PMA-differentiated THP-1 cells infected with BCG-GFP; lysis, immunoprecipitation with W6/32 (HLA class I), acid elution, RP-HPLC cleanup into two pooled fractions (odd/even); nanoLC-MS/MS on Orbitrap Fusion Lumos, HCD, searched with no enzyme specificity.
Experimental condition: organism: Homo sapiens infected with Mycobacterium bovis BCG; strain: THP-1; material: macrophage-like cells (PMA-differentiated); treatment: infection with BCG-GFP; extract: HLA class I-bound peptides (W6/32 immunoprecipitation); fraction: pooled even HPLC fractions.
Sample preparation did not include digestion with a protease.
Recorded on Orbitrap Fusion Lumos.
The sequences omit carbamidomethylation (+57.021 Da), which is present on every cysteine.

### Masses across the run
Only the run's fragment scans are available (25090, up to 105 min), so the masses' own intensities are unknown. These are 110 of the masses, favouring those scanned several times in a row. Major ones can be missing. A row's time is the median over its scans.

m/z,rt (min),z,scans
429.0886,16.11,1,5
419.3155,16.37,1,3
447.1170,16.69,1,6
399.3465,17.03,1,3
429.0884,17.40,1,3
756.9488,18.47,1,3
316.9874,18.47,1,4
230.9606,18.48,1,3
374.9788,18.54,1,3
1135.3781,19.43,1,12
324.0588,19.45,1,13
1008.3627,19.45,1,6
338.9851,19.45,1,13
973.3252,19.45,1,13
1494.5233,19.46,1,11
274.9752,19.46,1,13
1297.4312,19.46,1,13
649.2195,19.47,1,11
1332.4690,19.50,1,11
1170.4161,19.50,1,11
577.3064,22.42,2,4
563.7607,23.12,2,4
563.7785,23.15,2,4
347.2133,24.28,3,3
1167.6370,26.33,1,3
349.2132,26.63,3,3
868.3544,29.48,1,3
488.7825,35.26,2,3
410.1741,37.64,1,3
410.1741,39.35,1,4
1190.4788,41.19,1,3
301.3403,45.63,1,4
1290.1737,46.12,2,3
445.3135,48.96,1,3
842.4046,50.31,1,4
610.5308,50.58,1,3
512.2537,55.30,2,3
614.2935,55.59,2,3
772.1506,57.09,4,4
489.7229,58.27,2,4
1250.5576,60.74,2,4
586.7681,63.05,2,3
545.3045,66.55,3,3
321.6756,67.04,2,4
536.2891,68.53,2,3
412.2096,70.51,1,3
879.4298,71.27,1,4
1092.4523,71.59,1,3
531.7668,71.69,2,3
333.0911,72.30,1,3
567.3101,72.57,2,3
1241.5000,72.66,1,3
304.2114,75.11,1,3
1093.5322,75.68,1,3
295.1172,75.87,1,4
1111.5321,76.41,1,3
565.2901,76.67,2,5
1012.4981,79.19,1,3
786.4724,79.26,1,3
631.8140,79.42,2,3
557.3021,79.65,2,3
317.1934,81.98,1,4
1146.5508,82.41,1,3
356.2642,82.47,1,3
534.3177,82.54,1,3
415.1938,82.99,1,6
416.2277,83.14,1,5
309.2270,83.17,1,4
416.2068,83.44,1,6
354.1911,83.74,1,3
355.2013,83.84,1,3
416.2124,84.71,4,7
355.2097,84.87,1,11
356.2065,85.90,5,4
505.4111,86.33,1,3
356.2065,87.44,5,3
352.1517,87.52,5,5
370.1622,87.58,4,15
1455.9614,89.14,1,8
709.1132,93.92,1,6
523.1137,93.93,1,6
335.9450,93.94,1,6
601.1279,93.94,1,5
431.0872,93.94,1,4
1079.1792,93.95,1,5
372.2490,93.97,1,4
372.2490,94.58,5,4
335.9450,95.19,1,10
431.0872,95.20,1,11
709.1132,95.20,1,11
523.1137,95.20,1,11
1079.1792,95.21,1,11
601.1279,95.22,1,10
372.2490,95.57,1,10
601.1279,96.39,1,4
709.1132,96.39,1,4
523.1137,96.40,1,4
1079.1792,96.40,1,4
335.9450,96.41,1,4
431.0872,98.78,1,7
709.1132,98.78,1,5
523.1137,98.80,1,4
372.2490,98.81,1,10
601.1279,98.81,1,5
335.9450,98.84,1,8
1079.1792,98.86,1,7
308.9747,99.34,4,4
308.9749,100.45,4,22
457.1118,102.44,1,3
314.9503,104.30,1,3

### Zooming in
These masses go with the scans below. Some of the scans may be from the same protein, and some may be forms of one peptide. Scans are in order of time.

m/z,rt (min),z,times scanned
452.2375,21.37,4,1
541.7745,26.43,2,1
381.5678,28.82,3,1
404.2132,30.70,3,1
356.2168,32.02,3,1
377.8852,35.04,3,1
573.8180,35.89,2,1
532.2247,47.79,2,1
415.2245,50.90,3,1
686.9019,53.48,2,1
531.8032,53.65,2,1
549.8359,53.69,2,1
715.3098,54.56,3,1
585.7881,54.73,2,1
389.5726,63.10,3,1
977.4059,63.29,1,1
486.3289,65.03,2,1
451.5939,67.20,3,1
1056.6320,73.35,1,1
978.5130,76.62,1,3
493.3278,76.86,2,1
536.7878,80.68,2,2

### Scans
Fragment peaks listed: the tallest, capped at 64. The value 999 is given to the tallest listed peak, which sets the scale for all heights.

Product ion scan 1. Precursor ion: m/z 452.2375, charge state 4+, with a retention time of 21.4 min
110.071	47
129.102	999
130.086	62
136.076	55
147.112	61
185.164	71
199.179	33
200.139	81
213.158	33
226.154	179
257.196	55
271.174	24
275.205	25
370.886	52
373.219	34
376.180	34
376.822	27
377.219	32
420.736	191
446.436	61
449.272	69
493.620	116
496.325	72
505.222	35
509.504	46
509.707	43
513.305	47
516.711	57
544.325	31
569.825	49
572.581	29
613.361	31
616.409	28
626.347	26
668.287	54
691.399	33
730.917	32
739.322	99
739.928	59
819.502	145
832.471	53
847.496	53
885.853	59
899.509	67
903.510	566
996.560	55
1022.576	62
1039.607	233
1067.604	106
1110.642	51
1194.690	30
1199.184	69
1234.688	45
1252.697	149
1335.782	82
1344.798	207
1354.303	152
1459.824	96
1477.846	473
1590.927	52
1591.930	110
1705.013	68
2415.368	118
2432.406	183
Rank 1: ERSKRKNPAAYENDK
Certainty: high
Source protein: Cytochrome b-c1 complex subunit 8 (UQCRQ, O14949, Homo sapiens)
What each peak is: 147.112 y1+ +K, 376.180 y3+ +ND, 505.222 y4+ +E, 668.287 y5+ +Y, 739.322 y6+ +A, 899.509 b7+, 996.560 b8+ +P, 1067.604 b9+ +A, 569.825 b10++ +A, 129.102 y1-H2O+, 130.086 y1-NH3+, 1039.607 a9+, 136.076 imm. Y

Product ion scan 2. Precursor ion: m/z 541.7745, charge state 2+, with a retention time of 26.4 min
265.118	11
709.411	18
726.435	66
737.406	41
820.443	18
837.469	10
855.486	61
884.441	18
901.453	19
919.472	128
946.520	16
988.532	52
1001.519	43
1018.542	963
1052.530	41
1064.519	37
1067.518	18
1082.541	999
Rank 1: SPRRGTVM[Oxidation]Y
Certainty: low
Source protein: Tubulin-folding cofactor B (TBCB, Q99426, Homo sapiens), if the peptide is right
What each peak is: 901.453 b8+, 265.118 y2-CH4SO+, 737.406 b7-NH3+, 837.469 b8-CH4SO+, 884.441 b8-NH3+, 1082.541 precursor+

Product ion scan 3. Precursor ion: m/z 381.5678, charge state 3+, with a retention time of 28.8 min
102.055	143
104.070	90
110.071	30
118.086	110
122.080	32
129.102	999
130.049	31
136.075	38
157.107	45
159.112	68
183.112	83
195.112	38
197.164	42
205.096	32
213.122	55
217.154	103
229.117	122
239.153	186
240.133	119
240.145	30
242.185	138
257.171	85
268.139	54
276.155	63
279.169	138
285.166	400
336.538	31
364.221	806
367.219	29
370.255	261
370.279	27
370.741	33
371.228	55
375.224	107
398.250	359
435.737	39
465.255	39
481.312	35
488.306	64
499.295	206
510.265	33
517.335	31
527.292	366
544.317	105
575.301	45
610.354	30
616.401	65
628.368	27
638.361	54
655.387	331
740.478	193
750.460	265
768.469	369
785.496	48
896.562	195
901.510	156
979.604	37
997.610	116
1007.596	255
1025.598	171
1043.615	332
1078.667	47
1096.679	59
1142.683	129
Rank 1: RQLEKLKEV
Certainty: very high
Source protein: THAP domain-containing protein 1 (THAP1, Q9NVV9, Homo sapiens)
What each peak is: 118.086 y1+ +V, 375.224 y3+ +KE, 488.306 y4+ +L, 616.401 y5+ +K, 285.166 b2+ +RQ, 398.250 b3+ +L, 527.292 b4+ +E, 655.387 b5+ +K, 768.469 b6+ +L, 896.562 b7+ +K, 1025.598 b8+ +E, 229.117 y2-H2O+, 364.221 y6-H2O++, 268.139 b2-NH3+, 510.265 b4-NH3+, 638.361 b5-NH3+, 750.460 b6-H2O+, 1007.596 b8-H2O+, 257.171 a2+, 370.255 a3+, 499.295 a4+, 740.478 a6+, 997.610 a8+, 1142.683 precursor+, 242.185 KL internal, 370.279 KLK internal, 371.228 LEK internal, 102.055 imm. E

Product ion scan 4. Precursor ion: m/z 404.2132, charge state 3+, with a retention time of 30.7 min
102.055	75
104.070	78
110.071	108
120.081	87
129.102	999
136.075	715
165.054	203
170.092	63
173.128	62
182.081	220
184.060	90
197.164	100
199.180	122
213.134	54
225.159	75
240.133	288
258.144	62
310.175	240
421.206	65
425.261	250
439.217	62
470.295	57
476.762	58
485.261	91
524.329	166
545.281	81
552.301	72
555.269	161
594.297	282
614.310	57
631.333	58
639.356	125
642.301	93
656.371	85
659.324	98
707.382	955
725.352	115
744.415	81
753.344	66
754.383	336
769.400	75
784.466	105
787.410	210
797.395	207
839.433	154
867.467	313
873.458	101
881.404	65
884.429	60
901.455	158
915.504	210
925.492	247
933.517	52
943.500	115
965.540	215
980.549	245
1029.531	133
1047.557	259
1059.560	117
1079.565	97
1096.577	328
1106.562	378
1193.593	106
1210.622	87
Rank 1: NMRKELEKY
Certainty: very high
Source protein: Ras GTPase-activating-like protein IQGAP2 (IQGAP2, Q13576, Homo sapiens)
What each peak is: 182.081 y1+ +Y, 310.175 y2+ +K, 439.217 y3+ +E, 552.301 y4+ +L, 965.540 y7+ +RKE, 1096.577 y8+ +M, 659.324 b5+, 901.455 b7+ +LE, 421.206 y3-H2O+, 642.301 b5-NH3+, 884.429 b7-NH3+, 631.333 a5+, 873.458 a7+, 1210.622 precursor+, 545.281 MRKE internal, 102.055 imm. E, 136.075 imm. Y

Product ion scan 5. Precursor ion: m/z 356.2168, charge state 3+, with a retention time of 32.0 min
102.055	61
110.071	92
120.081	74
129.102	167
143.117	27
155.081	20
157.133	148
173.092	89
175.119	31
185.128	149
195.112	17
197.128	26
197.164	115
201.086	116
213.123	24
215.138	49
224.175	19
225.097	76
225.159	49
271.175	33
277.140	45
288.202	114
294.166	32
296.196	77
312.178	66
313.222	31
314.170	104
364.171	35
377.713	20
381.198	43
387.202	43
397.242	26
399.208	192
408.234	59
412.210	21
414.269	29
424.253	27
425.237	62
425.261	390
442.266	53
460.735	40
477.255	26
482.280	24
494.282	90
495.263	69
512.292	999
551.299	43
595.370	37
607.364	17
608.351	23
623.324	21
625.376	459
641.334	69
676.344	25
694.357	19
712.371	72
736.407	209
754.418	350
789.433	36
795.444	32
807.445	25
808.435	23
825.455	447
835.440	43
Rank 1: KLAEISHRL
Certainty: very high
Source protein: Dedicator of cytokinesis protein 6 (DOCK6, Q96HP0, Homo sapiens) (or a close relative)
What each peak is: 288.202 y2+ +RL, 425.261 y3+ +H, 512.292 y4+ +S, 625.376 y5+ +I, 754.418 y6+ +E, 377.713 y6++, 825.455 y7+ +A, 313.222 b3+ +KLA, 442.266 b4+ +E, 271.175 y2-NH3+, 408.234 y3-NH3+, 494.282 y4-H2O+, 495.263 y4-NH3+, 607.364 y5-H2O+, 608.351 y5-NH3+, 736.407 y6-H2O+, 807.445 y7-H2O+, 808.435 y7-NH3+, 224.175 b2-H2O+, 225.159 b2-NH3+, 296.196 b3-NH3+, 424.253 b4-H2O+, 425.237 b4-NH3+, 213.123 b4-NH3++, 414.269 a4+, 157.133 LA-CO internal, 173.092 AE-CO internal, 185.128 LA internal, 201.086 AE internal, 225.097 SH internal, 294.166 HR internal, 314.170 LAE internal, 381.198 SHR internal, 102.055 imm. E, 110.071 imm. H

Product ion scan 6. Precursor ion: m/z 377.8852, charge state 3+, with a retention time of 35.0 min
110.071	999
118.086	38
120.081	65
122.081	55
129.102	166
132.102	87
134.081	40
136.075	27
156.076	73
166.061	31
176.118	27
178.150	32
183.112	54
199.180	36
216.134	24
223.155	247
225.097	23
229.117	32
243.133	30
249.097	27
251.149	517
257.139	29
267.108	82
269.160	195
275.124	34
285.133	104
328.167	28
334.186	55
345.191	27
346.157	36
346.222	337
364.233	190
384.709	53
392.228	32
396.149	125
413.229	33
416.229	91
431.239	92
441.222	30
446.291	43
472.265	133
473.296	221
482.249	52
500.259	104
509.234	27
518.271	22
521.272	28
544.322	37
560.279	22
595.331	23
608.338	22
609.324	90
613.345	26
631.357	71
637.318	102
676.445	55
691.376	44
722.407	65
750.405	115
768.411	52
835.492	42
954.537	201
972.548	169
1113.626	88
Rank 1: HLLHSKFHL
Certainty: very high
Source protein: AP-2 complex subunit alpha-2 (AP2A2, O94973, Homo sapiens)
What each peak is: 132.102 y1+ +L, 269.160 y2+ +H, 416.229 y3+ +F, 544.322 y4+ +K, 631.357 y5+ +S, 768.411 y6+ +H, 384.709 y6++, 251.149 b2+ +HL, 364.233 b3+ +L, 613.345 y5-H2O+, 750.405 y6-H2O+, 346.222 b3-H2O+, 223.155 a2+, 216.134 SK internal, 225.097 HS internal, 257.139 FH-CO internal, 285.133 FH internal, 413.229 KFH internal, 500.259 HSKF internal, 110.071 imm. H, 120.081 imm. F

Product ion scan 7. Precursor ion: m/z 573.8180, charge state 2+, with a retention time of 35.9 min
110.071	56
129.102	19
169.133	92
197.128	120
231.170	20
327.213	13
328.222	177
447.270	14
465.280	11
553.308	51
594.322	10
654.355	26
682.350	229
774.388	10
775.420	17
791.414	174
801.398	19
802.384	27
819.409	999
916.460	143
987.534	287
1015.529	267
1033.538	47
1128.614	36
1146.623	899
Rank 1: RVAPEEHPVL
Certainty: very high
Source protein: Actin, cytoplasmic 1 (ACTB, P60709, Homo sapiens) (or a close relative)
What each peak is: 231.170 y2+ +VL, 328.222 y3+ +P, 465.280 y4+ +H, 594.322 y5+ +E, 327.213 b3+ +RVA, 553.308 b5+ +PE, 682.350 b6+ +E, 819.409 b7+ +H, 916.460 b8+ +P, 1015.529 b9+ +V, 447.270 y4-H2O+, 801.398 b7-H2O+, 802.384 b7-NH3+, 654.355 a6+, 791.414 a7+, 987.534 a9+, 1146.623 precursor+, 169.133 PV-CO internal, 197.128 PV internal, 110.071 imm. H

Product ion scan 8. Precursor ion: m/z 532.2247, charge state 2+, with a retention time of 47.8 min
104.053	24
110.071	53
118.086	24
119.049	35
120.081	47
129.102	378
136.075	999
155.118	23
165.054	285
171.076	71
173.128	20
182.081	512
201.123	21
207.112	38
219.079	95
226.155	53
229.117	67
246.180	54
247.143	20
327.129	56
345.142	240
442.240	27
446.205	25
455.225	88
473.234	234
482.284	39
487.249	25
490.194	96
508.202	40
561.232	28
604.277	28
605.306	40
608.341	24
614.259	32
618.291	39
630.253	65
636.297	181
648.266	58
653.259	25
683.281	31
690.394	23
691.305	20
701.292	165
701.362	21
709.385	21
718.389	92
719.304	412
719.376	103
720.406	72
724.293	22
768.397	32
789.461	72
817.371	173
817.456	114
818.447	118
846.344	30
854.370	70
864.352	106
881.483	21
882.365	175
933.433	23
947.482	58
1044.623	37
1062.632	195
Rank 1: DMKDGTAYY
Certainty: very high
Source protein: Ras GTPase-activating-like protein IQGAP3 (IQGAP3, Q86VI3, Homo sapiens)
What each peak is: 182.081 y1+ +Y, 345.142 y2+ +Y, 817.371 y7+, 490.194 b4+, 648.266 b6+ +GT, 719.304 b7+ +A, 882.365 b8+ +Y, 630.253 b6-H2O+, 701.292 b7-H2O+, 864.352 b8-H2O+, 219.079 a2+, 691.305 a7+, 854.370 a8+, 104.053 imm. M, 136.075 imm. Y

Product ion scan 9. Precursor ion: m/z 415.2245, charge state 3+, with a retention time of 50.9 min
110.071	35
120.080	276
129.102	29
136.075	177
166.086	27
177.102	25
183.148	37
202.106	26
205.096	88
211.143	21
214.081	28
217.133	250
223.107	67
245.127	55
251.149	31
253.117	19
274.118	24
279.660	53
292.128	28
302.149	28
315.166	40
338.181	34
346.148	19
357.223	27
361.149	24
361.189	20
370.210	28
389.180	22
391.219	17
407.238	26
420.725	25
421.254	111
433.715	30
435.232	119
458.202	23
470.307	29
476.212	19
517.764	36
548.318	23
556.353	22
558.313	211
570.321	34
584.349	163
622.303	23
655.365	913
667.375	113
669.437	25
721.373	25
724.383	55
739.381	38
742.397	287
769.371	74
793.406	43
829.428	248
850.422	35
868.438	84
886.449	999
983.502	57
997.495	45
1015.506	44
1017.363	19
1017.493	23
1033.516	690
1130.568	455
Rank 1: LPFGSSPHRVF
Certainty: very high
Source protein: Osteopetrosis-associated transmembrane protein 1 (OSTM1, Q86WC4, Homo sapiens)
What each peak is: 166.086 y1+ +F, 421.254 y3+ +RV, 558.313 y4+ +H, 279.660 y4++, 655.365 y5+ +P, 742.397 y6+ +S, 829.428 y7+ +S, 886.449 y8+ +G, 1033.516 y9+ +F, 1130.568 y10+ +P, 211.143 b2+ +LP, 724.383 y6-H2O+, 868.438 y8-H2O+, 1015.506 y9-H2O+, 183.148 a2+, 177.102 FG-CO internal, 205.096 FG internal, 217.133 PF-CO internal, 245.127 PF internal, 274.118 FGS-H2O internal, 292.128 FGS internal, 302.149 PFG internal, 389.180 PFGS internal, 391.219 PHR internal, 476.212 PFGSS internal, 110.071 imm. H, 120.080 imm. F

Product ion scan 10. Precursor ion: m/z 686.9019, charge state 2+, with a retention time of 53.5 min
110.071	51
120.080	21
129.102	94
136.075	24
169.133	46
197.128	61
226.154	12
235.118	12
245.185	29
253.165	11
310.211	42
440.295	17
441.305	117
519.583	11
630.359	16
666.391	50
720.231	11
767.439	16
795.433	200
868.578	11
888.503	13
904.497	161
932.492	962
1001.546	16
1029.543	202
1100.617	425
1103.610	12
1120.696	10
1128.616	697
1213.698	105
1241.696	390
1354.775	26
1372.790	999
Rank 1: LRVAPEEHPVLL
Certainty: very high
Source protein: Actin, cytoplasmic 1 (ACTB, P60709, Homo sapiens) (or a close relative)
What each peak is: 245.185 y2+ +LL, 441.305 y4+ +PV, 1103.610 y10+, 630.359 y11++ +R, 440.295 b4+, 666.391 b6+ +PE, 795.433 b7+ +E, 932.492 b8+ +H, 1029.543 b9+ +P, 1128.616 b10+ +V, 1241.696 b11+ +L, 253.165 b2-NH3+, 767.439 a7+, 904.497 a8+, 1001.546 a9+, 1100.617 a10+, 1213.698 a11+, 1372.790 precursor+, 169.133 PV-CO internal, 197.128 PV internal, 235.118 HP internal, 310.211 PVL internal, 110.071 imm. H

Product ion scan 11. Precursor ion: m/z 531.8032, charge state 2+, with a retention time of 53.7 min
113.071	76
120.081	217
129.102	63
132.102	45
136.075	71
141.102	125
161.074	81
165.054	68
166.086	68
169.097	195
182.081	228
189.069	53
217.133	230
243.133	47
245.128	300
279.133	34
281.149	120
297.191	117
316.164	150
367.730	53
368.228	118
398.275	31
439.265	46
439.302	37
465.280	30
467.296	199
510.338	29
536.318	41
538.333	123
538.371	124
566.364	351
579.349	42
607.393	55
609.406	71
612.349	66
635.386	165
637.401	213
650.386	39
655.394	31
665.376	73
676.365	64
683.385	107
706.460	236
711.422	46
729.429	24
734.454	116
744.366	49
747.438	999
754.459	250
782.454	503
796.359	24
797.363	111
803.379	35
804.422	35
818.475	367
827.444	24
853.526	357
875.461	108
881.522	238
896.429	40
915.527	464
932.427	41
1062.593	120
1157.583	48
Rank 1: FPAPAKAVVY
Certainty: very high
Source protein: Nuclear pore membrane glycoprotein 210 (NUP210, Q8TEM1, Homo sapiens)
What each peak is: 182.081 y1+ +Y, 281.149 y2+ +V, 579.349 y5+ +KAV, 650.386 y6+ +A, 747.438 y7+ +P, 818.475 y8+ +A, 915.527 y9+ +P, 245.128 b2+ +FP, 316.164 b3+ +A, 612.349 b6+ +PAK, 683.385 b7+ +A, 782.454 b8+ +V, 881.522 b9+ +V, 665.376 b7-H2O+, 217.133 a2+, 655.394 a7+, 754.459 a8+, 853.526 a9+, 1062.593 precursor+, 141.102 PA-CO internal, 169.097 PA internal, 297.191 PAK internal, 368.228 APAK internal, 398.275 KAVV internal, 465.280 PAPAK internal, 467.296 PAKAV internal, 536.318 PAPAKA internal, 566.364 PAKAVV internal, 120.081 imm. F, 136.075 imm. Y

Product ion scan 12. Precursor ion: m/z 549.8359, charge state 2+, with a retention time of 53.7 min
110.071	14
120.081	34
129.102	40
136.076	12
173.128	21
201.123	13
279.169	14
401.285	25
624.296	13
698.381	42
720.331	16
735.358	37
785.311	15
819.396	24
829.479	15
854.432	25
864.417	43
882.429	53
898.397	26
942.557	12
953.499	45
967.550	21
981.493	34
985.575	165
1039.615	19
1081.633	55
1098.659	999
Rank 1: unidentified

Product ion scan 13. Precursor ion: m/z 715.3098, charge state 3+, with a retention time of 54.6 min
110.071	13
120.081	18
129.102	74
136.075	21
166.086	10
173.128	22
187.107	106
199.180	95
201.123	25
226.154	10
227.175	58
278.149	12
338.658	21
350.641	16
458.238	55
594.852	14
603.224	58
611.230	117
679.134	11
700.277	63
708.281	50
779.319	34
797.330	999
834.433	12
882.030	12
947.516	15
Rank 1: none found

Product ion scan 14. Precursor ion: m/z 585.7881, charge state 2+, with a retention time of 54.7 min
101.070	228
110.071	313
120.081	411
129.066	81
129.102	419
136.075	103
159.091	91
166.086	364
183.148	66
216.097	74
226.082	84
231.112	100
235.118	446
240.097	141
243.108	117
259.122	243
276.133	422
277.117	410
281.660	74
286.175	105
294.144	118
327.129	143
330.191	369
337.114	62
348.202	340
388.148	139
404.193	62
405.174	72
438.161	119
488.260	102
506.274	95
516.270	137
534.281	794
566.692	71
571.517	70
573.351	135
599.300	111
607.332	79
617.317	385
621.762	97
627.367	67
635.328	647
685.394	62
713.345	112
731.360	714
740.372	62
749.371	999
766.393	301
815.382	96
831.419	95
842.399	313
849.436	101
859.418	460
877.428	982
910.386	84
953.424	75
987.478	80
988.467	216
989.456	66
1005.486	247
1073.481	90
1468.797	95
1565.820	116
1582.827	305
Rank 1: HPIWTNQQF
Certainty: very high
Source protein: Myotubularin-related protein 13 (SBF2, Q86WG5, Homo sapiens)
What each peak is: 166.086 y1+ +F, 294.144 y2+ +Q, 235.118 b2+ +HP, 348.202 b3+ +I, 534.281 b4+ +W, 635.328 b5+ +T, 749.371 b6+ +N, 877.428 b7+ +Q, 1005.486 b8+ +Q, 276.133 y2-H2O+, 277.117 y2-NH3+, 404.193 y3-H2O+, 405.174 y3-NH3+, 330.191 b3-H2O+, 516.270 b4-H2O+, 617.317 b5-H2O+, 731.360 b6-H2O+, 859.418 b7-H2O+, 987.478 b8-H2O+, 988.467 b8-NH3+, 607.332 a5+, 849.436 a7+, 216.097 TN internal, 243.108 NQ internal, 740.372 PIWTNQ internal, 101.070 imm. Q, 110.071 imm. H, 120.081 imm. F, 159.091 imm. W

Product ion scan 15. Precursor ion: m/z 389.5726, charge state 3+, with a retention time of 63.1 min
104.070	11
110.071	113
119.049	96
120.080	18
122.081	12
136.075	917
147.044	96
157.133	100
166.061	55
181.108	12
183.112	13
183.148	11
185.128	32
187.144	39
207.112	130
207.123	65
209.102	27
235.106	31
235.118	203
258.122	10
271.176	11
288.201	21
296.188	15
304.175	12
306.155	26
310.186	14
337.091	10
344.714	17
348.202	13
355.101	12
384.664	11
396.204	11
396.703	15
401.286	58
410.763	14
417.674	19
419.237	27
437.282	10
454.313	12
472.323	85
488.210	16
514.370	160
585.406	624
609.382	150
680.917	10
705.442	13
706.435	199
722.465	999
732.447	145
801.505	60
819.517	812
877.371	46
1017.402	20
Rank 1: YALPHAILRL
Certainty: very high
Source protein: Actin, cytoplasmic 1 (ACTB, P60709, Homo sapiens) (or a close relative)
What each peak is: 288.201 y2+ +RL, 401.286 y3+ +L, 514.370 y4+ +I, 585.406 y5+ +A, 722.465 y6+ +H, 819.517 y7+ +P, 235.106 b2+ +YA, 271.176 y2-NH3+, 705.442 y6-NH3+, 207.112 a2+, 157.133 AL-CO internal, 181.108 HA-CO internal, 185.128 AL internal, 207.123 PH-CO internal, 209.102 HA internal, 235.118 PH internal, 306.155 PHA internal, 348.202 LPH internal, 419.237 ALPH internal, 454.313 AILR internal, 110.071 imm. H, 136.075 imm. Y

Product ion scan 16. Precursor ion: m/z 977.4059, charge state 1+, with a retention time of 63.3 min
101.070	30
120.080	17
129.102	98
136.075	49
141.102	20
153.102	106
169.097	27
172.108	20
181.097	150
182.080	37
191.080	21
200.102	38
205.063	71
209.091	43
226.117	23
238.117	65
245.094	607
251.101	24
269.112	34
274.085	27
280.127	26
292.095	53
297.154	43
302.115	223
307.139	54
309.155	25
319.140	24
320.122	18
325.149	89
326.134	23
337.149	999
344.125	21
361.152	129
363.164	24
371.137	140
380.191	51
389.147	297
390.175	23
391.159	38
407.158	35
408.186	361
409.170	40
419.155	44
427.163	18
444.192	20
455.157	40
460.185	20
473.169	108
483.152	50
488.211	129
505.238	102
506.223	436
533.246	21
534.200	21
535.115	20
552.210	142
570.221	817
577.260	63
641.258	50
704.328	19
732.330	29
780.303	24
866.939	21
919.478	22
Rank 1: [Gln->pyro-Glu]-QPQAPM[Oxidation]GSY
Certainty: very high
Source protein: Nuclear receptor coactivator 5 (NCOA5, Q9HCD5, Homo sapiens)
What each peak is: 182.080 y1+ +Y, 269.112 y2+ +S, 326.134 y3+ +G, 473.169 y4+ +M[Oxidation], 570.221 y5+ +P, 641.258 y6+ +A, 209.091 b2+ +[Gln->pyro-Glu]-QP, 337.149 b3+ +Q, 408.186 b4+ +A, 505.238 b5+ +P, 251.101 y2-H2O+, 409.170 y4-CH4SO+, 455.157 y4-H2O+, 506.223 y5-CH4SO+, 552.210 y5-H2O+, 577.260 y6-CH4SO+, 390.175 b4-H2O+, 391.159 b4-NH3+, 488.211 b5-NH3+, 732.330 b8-CH4SO+, 181.097 a2+, 309.155 a3+, 380.191 a4+, 141.102 AP-CO internal, 169.097 AP internal, 172.108 QA-CO internal, 200.102 QA internal, 205.063 M[Oxidation]G internal, 226.117 PQ internal, 245.094 PM[Oxidation] internal, 274.085 M[Oxidation]GS-H2O internal, 292.095 M[Oxidation]GS internal, 297.154 PQA internal, 302.115 PM[Oxidation]G internal, 389.147 PM[Oxidation]GS internal, 444.192 QAPM[Oxidation] internal, 101.070 imm. Q, 136.075 imm. Y

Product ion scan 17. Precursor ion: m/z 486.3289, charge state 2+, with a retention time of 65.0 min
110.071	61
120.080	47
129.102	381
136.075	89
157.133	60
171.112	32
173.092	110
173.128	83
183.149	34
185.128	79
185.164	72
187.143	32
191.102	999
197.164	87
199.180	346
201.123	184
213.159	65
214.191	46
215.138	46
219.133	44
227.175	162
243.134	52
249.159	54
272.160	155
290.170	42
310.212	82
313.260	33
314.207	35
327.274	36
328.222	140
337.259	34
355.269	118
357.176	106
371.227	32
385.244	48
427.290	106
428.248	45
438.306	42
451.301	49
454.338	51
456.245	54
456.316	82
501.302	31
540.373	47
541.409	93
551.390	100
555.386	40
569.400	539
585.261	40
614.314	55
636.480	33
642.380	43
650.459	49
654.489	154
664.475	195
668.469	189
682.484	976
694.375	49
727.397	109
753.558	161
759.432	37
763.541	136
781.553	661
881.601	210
Rank 1: KIITILVTA
Certainty: very high
Source protein: Neutral amino acid transporter B(0) (SLC1A5, Q15758, Homo sapiens)
What each peak is: 191.102 y2+ +TA, 290.170 y3+ +V, 355.269 b3+ +KII, 456.316 b4+ +T, 569.400 b5+ +I, 682.484 b6+ +L, 781.553 b7+ +V, 173.092 y2-H2O+, 272.160 y3-H2O+, 385.244 y4-H2O+, 337.259 b3-H2O+, 438.306 b4-H2O+, 551.390 b5-H2O+, 664.475 b6-H2O+, 763.541 b7-H2O+, 214.191 a2+, 327.274 a3+, 541.409 a5+, 654.489 a6+, 753.558 a7+, 173.128 VT-CO internal, 185.164 LV-CO internal, 187.143 IT-CO internal, 199.180 II-CO internal, 201.123 VT internal, 213.159 LV internal, 215.138 IT internal, 227.175 II internal, 310.212 IIT-H2O internal, 314.207 LVT internal, 328.222 IIT internal, 427.290 TILV internal

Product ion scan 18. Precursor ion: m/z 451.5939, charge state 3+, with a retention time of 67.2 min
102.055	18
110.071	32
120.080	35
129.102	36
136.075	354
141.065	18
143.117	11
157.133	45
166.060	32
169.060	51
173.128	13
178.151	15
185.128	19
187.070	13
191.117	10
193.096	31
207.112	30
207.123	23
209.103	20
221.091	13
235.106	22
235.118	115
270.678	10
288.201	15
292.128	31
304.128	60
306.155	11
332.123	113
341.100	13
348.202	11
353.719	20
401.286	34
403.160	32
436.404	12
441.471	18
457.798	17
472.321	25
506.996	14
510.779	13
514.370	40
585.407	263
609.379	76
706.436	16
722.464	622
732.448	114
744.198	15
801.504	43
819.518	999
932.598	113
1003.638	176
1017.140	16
Relative to scan 15, this peptide measures about 186.06 Da heavier. Shared peaks include that scan's y2+, y3+, y4+, y5+, y6+ and y7+.
Rank 1: EGYALPHAILRL
Certainty: very high
Source protein: Actin, cytoplasmic 1 (ACTB, P60709, Homo sapiens) (or a close relative)
What each peak is: 288.201 y2+ +RL, 401.286 y3+ +L, 514.370 y4+ +I, 585.407 y5+ +A, 722.464 y6+ +H, 819.518 y7+ +P, 932.598 y8+ +L, 1003.638 y9+ +A, 187.070 b2+ +EG, 169.060 b2-H2O+, 332.123 b3-H2O+, 403.160 b4-H2O+, 102.055 a1+, 157.133 AL-CO internal, 185.128 AL internal, 193.096 GY-CO internal, 207.112 YA-CO internal, 207.123 PH-CO internal, 209.103 HA internal, 221.091 GY internal, 235.106 YA internal, 235.118 PH internal, 292.128 GYA internal, 306.155 PHA internal, 348.202 LPH internal, 110.071 imm. H, 136.075 imm. Y

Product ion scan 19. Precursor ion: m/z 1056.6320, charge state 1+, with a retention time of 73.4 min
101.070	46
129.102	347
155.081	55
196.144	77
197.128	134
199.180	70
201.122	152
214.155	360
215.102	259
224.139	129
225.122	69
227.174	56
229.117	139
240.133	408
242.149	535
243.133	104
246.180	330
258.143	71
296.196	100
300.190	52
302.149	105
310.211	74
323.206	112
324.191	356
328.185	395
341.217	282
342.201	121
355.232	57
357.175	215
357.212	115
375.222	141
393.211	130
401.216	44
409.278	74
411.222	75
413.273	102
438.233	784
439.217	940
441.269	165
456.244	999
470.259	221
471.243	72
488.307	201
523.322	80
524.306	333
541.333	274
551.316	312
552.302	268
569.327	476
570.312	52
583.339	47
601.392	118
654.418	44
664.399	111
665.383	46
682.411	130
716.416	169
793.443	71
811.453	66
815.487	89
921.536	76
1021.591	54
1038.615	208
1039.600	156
Rank 1: QLVDIIEKV
Certainty: very high
Source protein: Proteasome activator complex subunit 3 (PSME3, P61289, Homo sapiens)
What each peak is: 246.180 y2+ +KV, 375.222 y3+ +E, 488.307 y4+ +I, 601.392 y5+ +I, 716.416 y6+ +D, 815.487 y7+ +V, 242.149 b2+ +QL, 341.217 b3+ +V, 456.244 b4+ +D, 569.327 b5+ +I, 682.411 b6+ +I, 811.453 b7+ +E, 357.212 y3-H2O+, 438.233 b4-H2O+, 439.217 b4-NH3+, 551.316 b5-H2O+, 552.302 b5-NH3+, 664.399 b6-H2O+, 665.383 b6-NH3+, 793.443 b7-H2O+, 921.536 b8-H2O+, 101.070 a1+, 214.155 a2+, 541.333 a5+, 654.418 a6+, 1038.615 precursor-H2O+, 1039.600 precursor-NH3+, 199.180 II-CO internal, 201.122 DI-CO internal, 215.102 VD internal, 225.122 IE-H2O internal, 227.174 II internal, 229.117 DI internal, 240.133 EK-H2O internal, 243.133 IE internal, 258.143 EK internal, 328.185 LVD internal, 342.201 DII internal, 441.269 LVDI internal, 471.243 DIIE internal

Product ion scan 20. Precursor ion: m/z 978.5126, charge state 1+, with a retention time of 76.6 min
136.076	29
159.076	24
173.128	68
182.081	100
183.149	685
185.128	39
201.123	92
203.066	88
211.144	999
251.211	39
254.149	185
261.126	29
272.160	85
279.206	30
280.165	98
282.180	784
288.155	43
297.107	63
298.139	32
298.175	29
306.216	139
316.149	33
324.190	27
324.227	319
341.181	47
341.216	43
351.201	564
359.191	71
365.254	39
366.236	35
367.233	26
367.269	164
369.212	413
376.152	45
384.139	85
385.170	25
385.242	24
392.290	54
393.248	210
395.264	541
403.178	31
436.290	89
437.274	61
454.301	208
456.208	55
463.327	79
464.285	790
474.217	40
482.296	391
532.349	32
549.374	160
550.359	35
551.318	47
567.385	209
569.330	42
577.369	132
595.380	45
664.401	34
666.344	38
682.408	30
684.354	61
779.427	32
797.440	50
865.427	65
Rank 1: LPIASISDY
Certainty: very high
Source protein: Zinc finger FYVE domain-containing protein 16 (ZFYVE16, Q7Z3T8, Homo sapiens)
What each peak is: 182.081 y1+ +Y, 297.107 y2+ +D, 384.139 y3+ +S, 865.427 y8+, 211.144 b2+ +LP, 324.227 b3+ +I, 395.264 b4+ +A, 482.296 b5+ +S, 595.380 b6+ +I, 682.408 b7+ +S, 797.440 b8+ +D, 464.285 b5-H2O+, 577.369 b6-H2O+, 664.401 b7-H2O+, 779.427 b8-H2O+, 183.149 a2+, 367.269 a4+, 454.301 a5+, 567.385 a6+, 159.076 AS internal, 173.128 SI-CO internal, 185.128 IA internal, 201.123 SI internal, 203.066 SD internal, 254.149 IAS-H2O internal, 272.160 IAS internal, 282.180 PIA internal, 288.155 SIS internal, 298.139 ISD-H2O internal, 316.149 ISD internal, 359.191 ASIS internal, 369.212 PIAS internal, 385.242 IASI internal, 403.178 SISD internal, 569.330 PIASIS internal, 136.076 imm. Y

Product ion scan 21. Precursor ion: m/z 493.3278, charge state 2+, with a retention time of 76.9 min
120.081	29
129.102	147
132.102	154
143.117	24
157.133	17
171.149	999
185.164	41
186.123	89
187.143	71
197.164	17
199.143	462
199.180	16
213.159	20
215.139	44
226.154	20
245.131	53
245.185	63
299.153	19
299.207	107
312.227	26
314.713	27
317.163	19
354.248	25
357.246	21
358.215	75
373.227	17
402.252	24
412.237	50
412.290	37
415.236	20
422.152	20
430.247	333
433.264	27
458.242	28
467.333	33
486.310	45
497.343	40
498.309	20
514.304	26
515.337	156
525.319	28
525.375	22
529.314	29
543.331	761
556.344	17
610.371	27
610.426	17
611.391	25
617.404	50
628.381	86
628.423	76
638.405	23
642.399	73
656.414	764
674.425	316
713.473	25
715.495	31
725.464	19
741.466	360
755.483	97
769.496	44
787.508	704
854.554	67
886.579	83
Rank 1: VVIGKMLIL
Certainty: very high
Source protein: Probable ATP-dependent RNA helicase DHX34 (DHX34, Q14147, Homo sapiens)
What each peak is: 132.102 y1+ +L, 245.185 y2+ +I, 617.404 y5+ +KML, 674.425 y6+ +G, 787.508 y7+ +I, 886.579 y8+ +V, 199.143 b2+ +VV, 312.227 b3+ +I, 497.343 b5+ +GK, 628.381 b6+ +M, 741.466 b7+ +L, 854.554 b8+ +I, 610.371 b6-H2O+, 171.149 a2+, 713.473 a7+, 185.164 VI-CO internal, 186.123 GK internal, 213.159 VI internal, 245.131 ML internal, 299.207 IGK internal, 317.163 GKM internal, 358.215 MLI internal, 373.227 KML internal, 430.247 IGKM internal, 486.310 KMLI internal

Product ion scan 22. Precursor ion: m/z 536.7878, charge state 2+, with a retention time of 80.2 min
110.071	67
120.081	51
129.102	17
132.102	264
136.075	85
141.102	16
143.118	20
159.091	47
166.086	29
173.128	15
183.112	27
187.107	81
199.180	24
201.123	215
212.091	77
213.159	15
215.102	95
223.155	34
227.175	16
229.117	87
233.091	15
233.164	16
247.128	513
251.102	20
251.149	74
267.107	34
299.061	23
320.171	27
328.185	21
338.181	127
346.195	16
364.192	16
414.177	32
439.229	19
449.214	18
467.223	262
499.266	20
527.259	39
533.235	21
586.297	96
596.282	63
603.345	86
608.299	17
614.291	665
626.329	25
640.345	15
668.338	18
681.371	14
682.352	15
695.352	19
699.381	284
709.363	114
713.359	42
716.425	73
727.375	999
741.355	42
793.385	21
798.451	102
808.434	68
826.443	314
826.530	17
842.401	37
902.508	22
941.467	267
Rank 1: HLSEFLVDI
Certainty: very high
Source protein: Bifunctional coenzyme A synthase (COASY, Q13057, Homo sapiens)
What each peak is: 132.102 y1+ +I, 247.128 y2+ +D, 346.195 y3+ +V, 251.149 b2+ +HL, 338.181 b3+ +S, 467.223 b4+ +E, 614.291 b5+ +F, 727.375 b6+ +L, 364.192 b6++, 826.443 b7+ +V, 941.467 b8+ +D, 229.117 y2-H2O+, 328.185 y3-H2O+, 320.171 b3-H2O+, 449.214 b4-H2O+, 596.282 b5-H2O+, 709.363 b6-H2O+, 808.434 b7-H2O+, 223.155 a2+, 439.229 a4+, 586.297 a5+, 699.381 a6+, 798.451 a7+, 173.128 LS-CO internal, 183.112 LS-H2O internal, 187.107 VD-CO internal, 201.123 LS internal, 213.159 LV internal, 215.102 VD internal, 110.071 imm. H, 120.081 imm. F

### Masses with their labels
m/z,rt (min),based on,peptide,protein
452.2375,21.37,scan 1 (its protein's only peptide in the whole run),ERSKRKNPAAYENDK,UQCRQ (rests on one peptide)
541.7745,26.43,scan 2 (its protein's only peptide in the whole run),SPRRGTVM[Oxidation]Y (uncertain),"TBCB, if the peptide is right (rests on one peptide)"
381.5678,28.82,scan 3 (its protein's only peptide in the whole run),RQLEKLKEV,THAP1 (rests on one peptide)
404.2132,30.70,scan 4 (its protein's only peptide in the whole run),NMRKELEKY,IQGAP2 (rests on one peptide)
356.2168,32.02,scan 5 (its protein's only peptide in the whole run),KLAEISHRL,DOCK6 (or a close relative) (rests on one peptide)
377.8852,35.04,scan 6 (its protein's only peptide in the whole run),HLLHSKFHL,AP2A2 (rests on one peptide)
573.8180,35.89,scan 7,RVAPEEHPVL,ACTB (or a close relative)
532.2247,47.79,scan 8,DMKDGTAYY,IQGAP3
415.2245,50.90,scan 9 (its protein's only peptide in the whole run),LPFGSSPHRVF,OSTM1 (rests on one peptide)
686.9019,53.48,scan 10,LRVAPEEHPVLL,ACTB (or a close relative)
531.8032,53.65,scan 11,FPAPAKAVVY,NUP210
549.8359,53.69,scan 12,unlabelled,-
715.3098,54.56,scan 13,unlabelled,-
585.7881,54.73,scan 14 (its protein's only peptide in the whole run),HPIWTNQQF,SBF2 (rests on one peptide)
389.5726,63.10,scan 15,YALPHAILRL,ACTB (or a close relative)
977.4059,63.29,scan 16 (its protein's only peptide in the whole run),[Gln->pyro-Glu]-QPQAPM[Oxidation]GSY,NCOA5 (rests on one peptide)
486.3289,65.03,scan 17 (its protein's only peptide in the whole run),KIITILVTA,SLC1A5 (rests on one peptide)
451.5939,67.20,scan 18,EGYALPHAILRL,ACTB (or a close relative)
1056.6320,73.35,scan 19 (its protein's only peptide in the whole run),QLVDIIEKV,PSME3 (rests on one peptide)
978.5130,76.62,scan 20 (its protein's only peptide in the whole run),LPIASISDY,ZFYVE16 (rests on one peptide)
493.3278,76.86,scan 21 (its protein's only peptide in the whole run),VVIGKMLIL,DHX34 (rests on one peptide)
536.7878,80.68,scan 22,HLSEFLVDI,COASY

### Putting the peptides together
- Scans 7, 10, 15 and 18: 4 peptides of Actin, cytoplasmic 1 (ACTB, P60709, Homo sapiens). These scans cover residues 94-105 and 167-178 of its 375 residues. Each could also come from a close relative.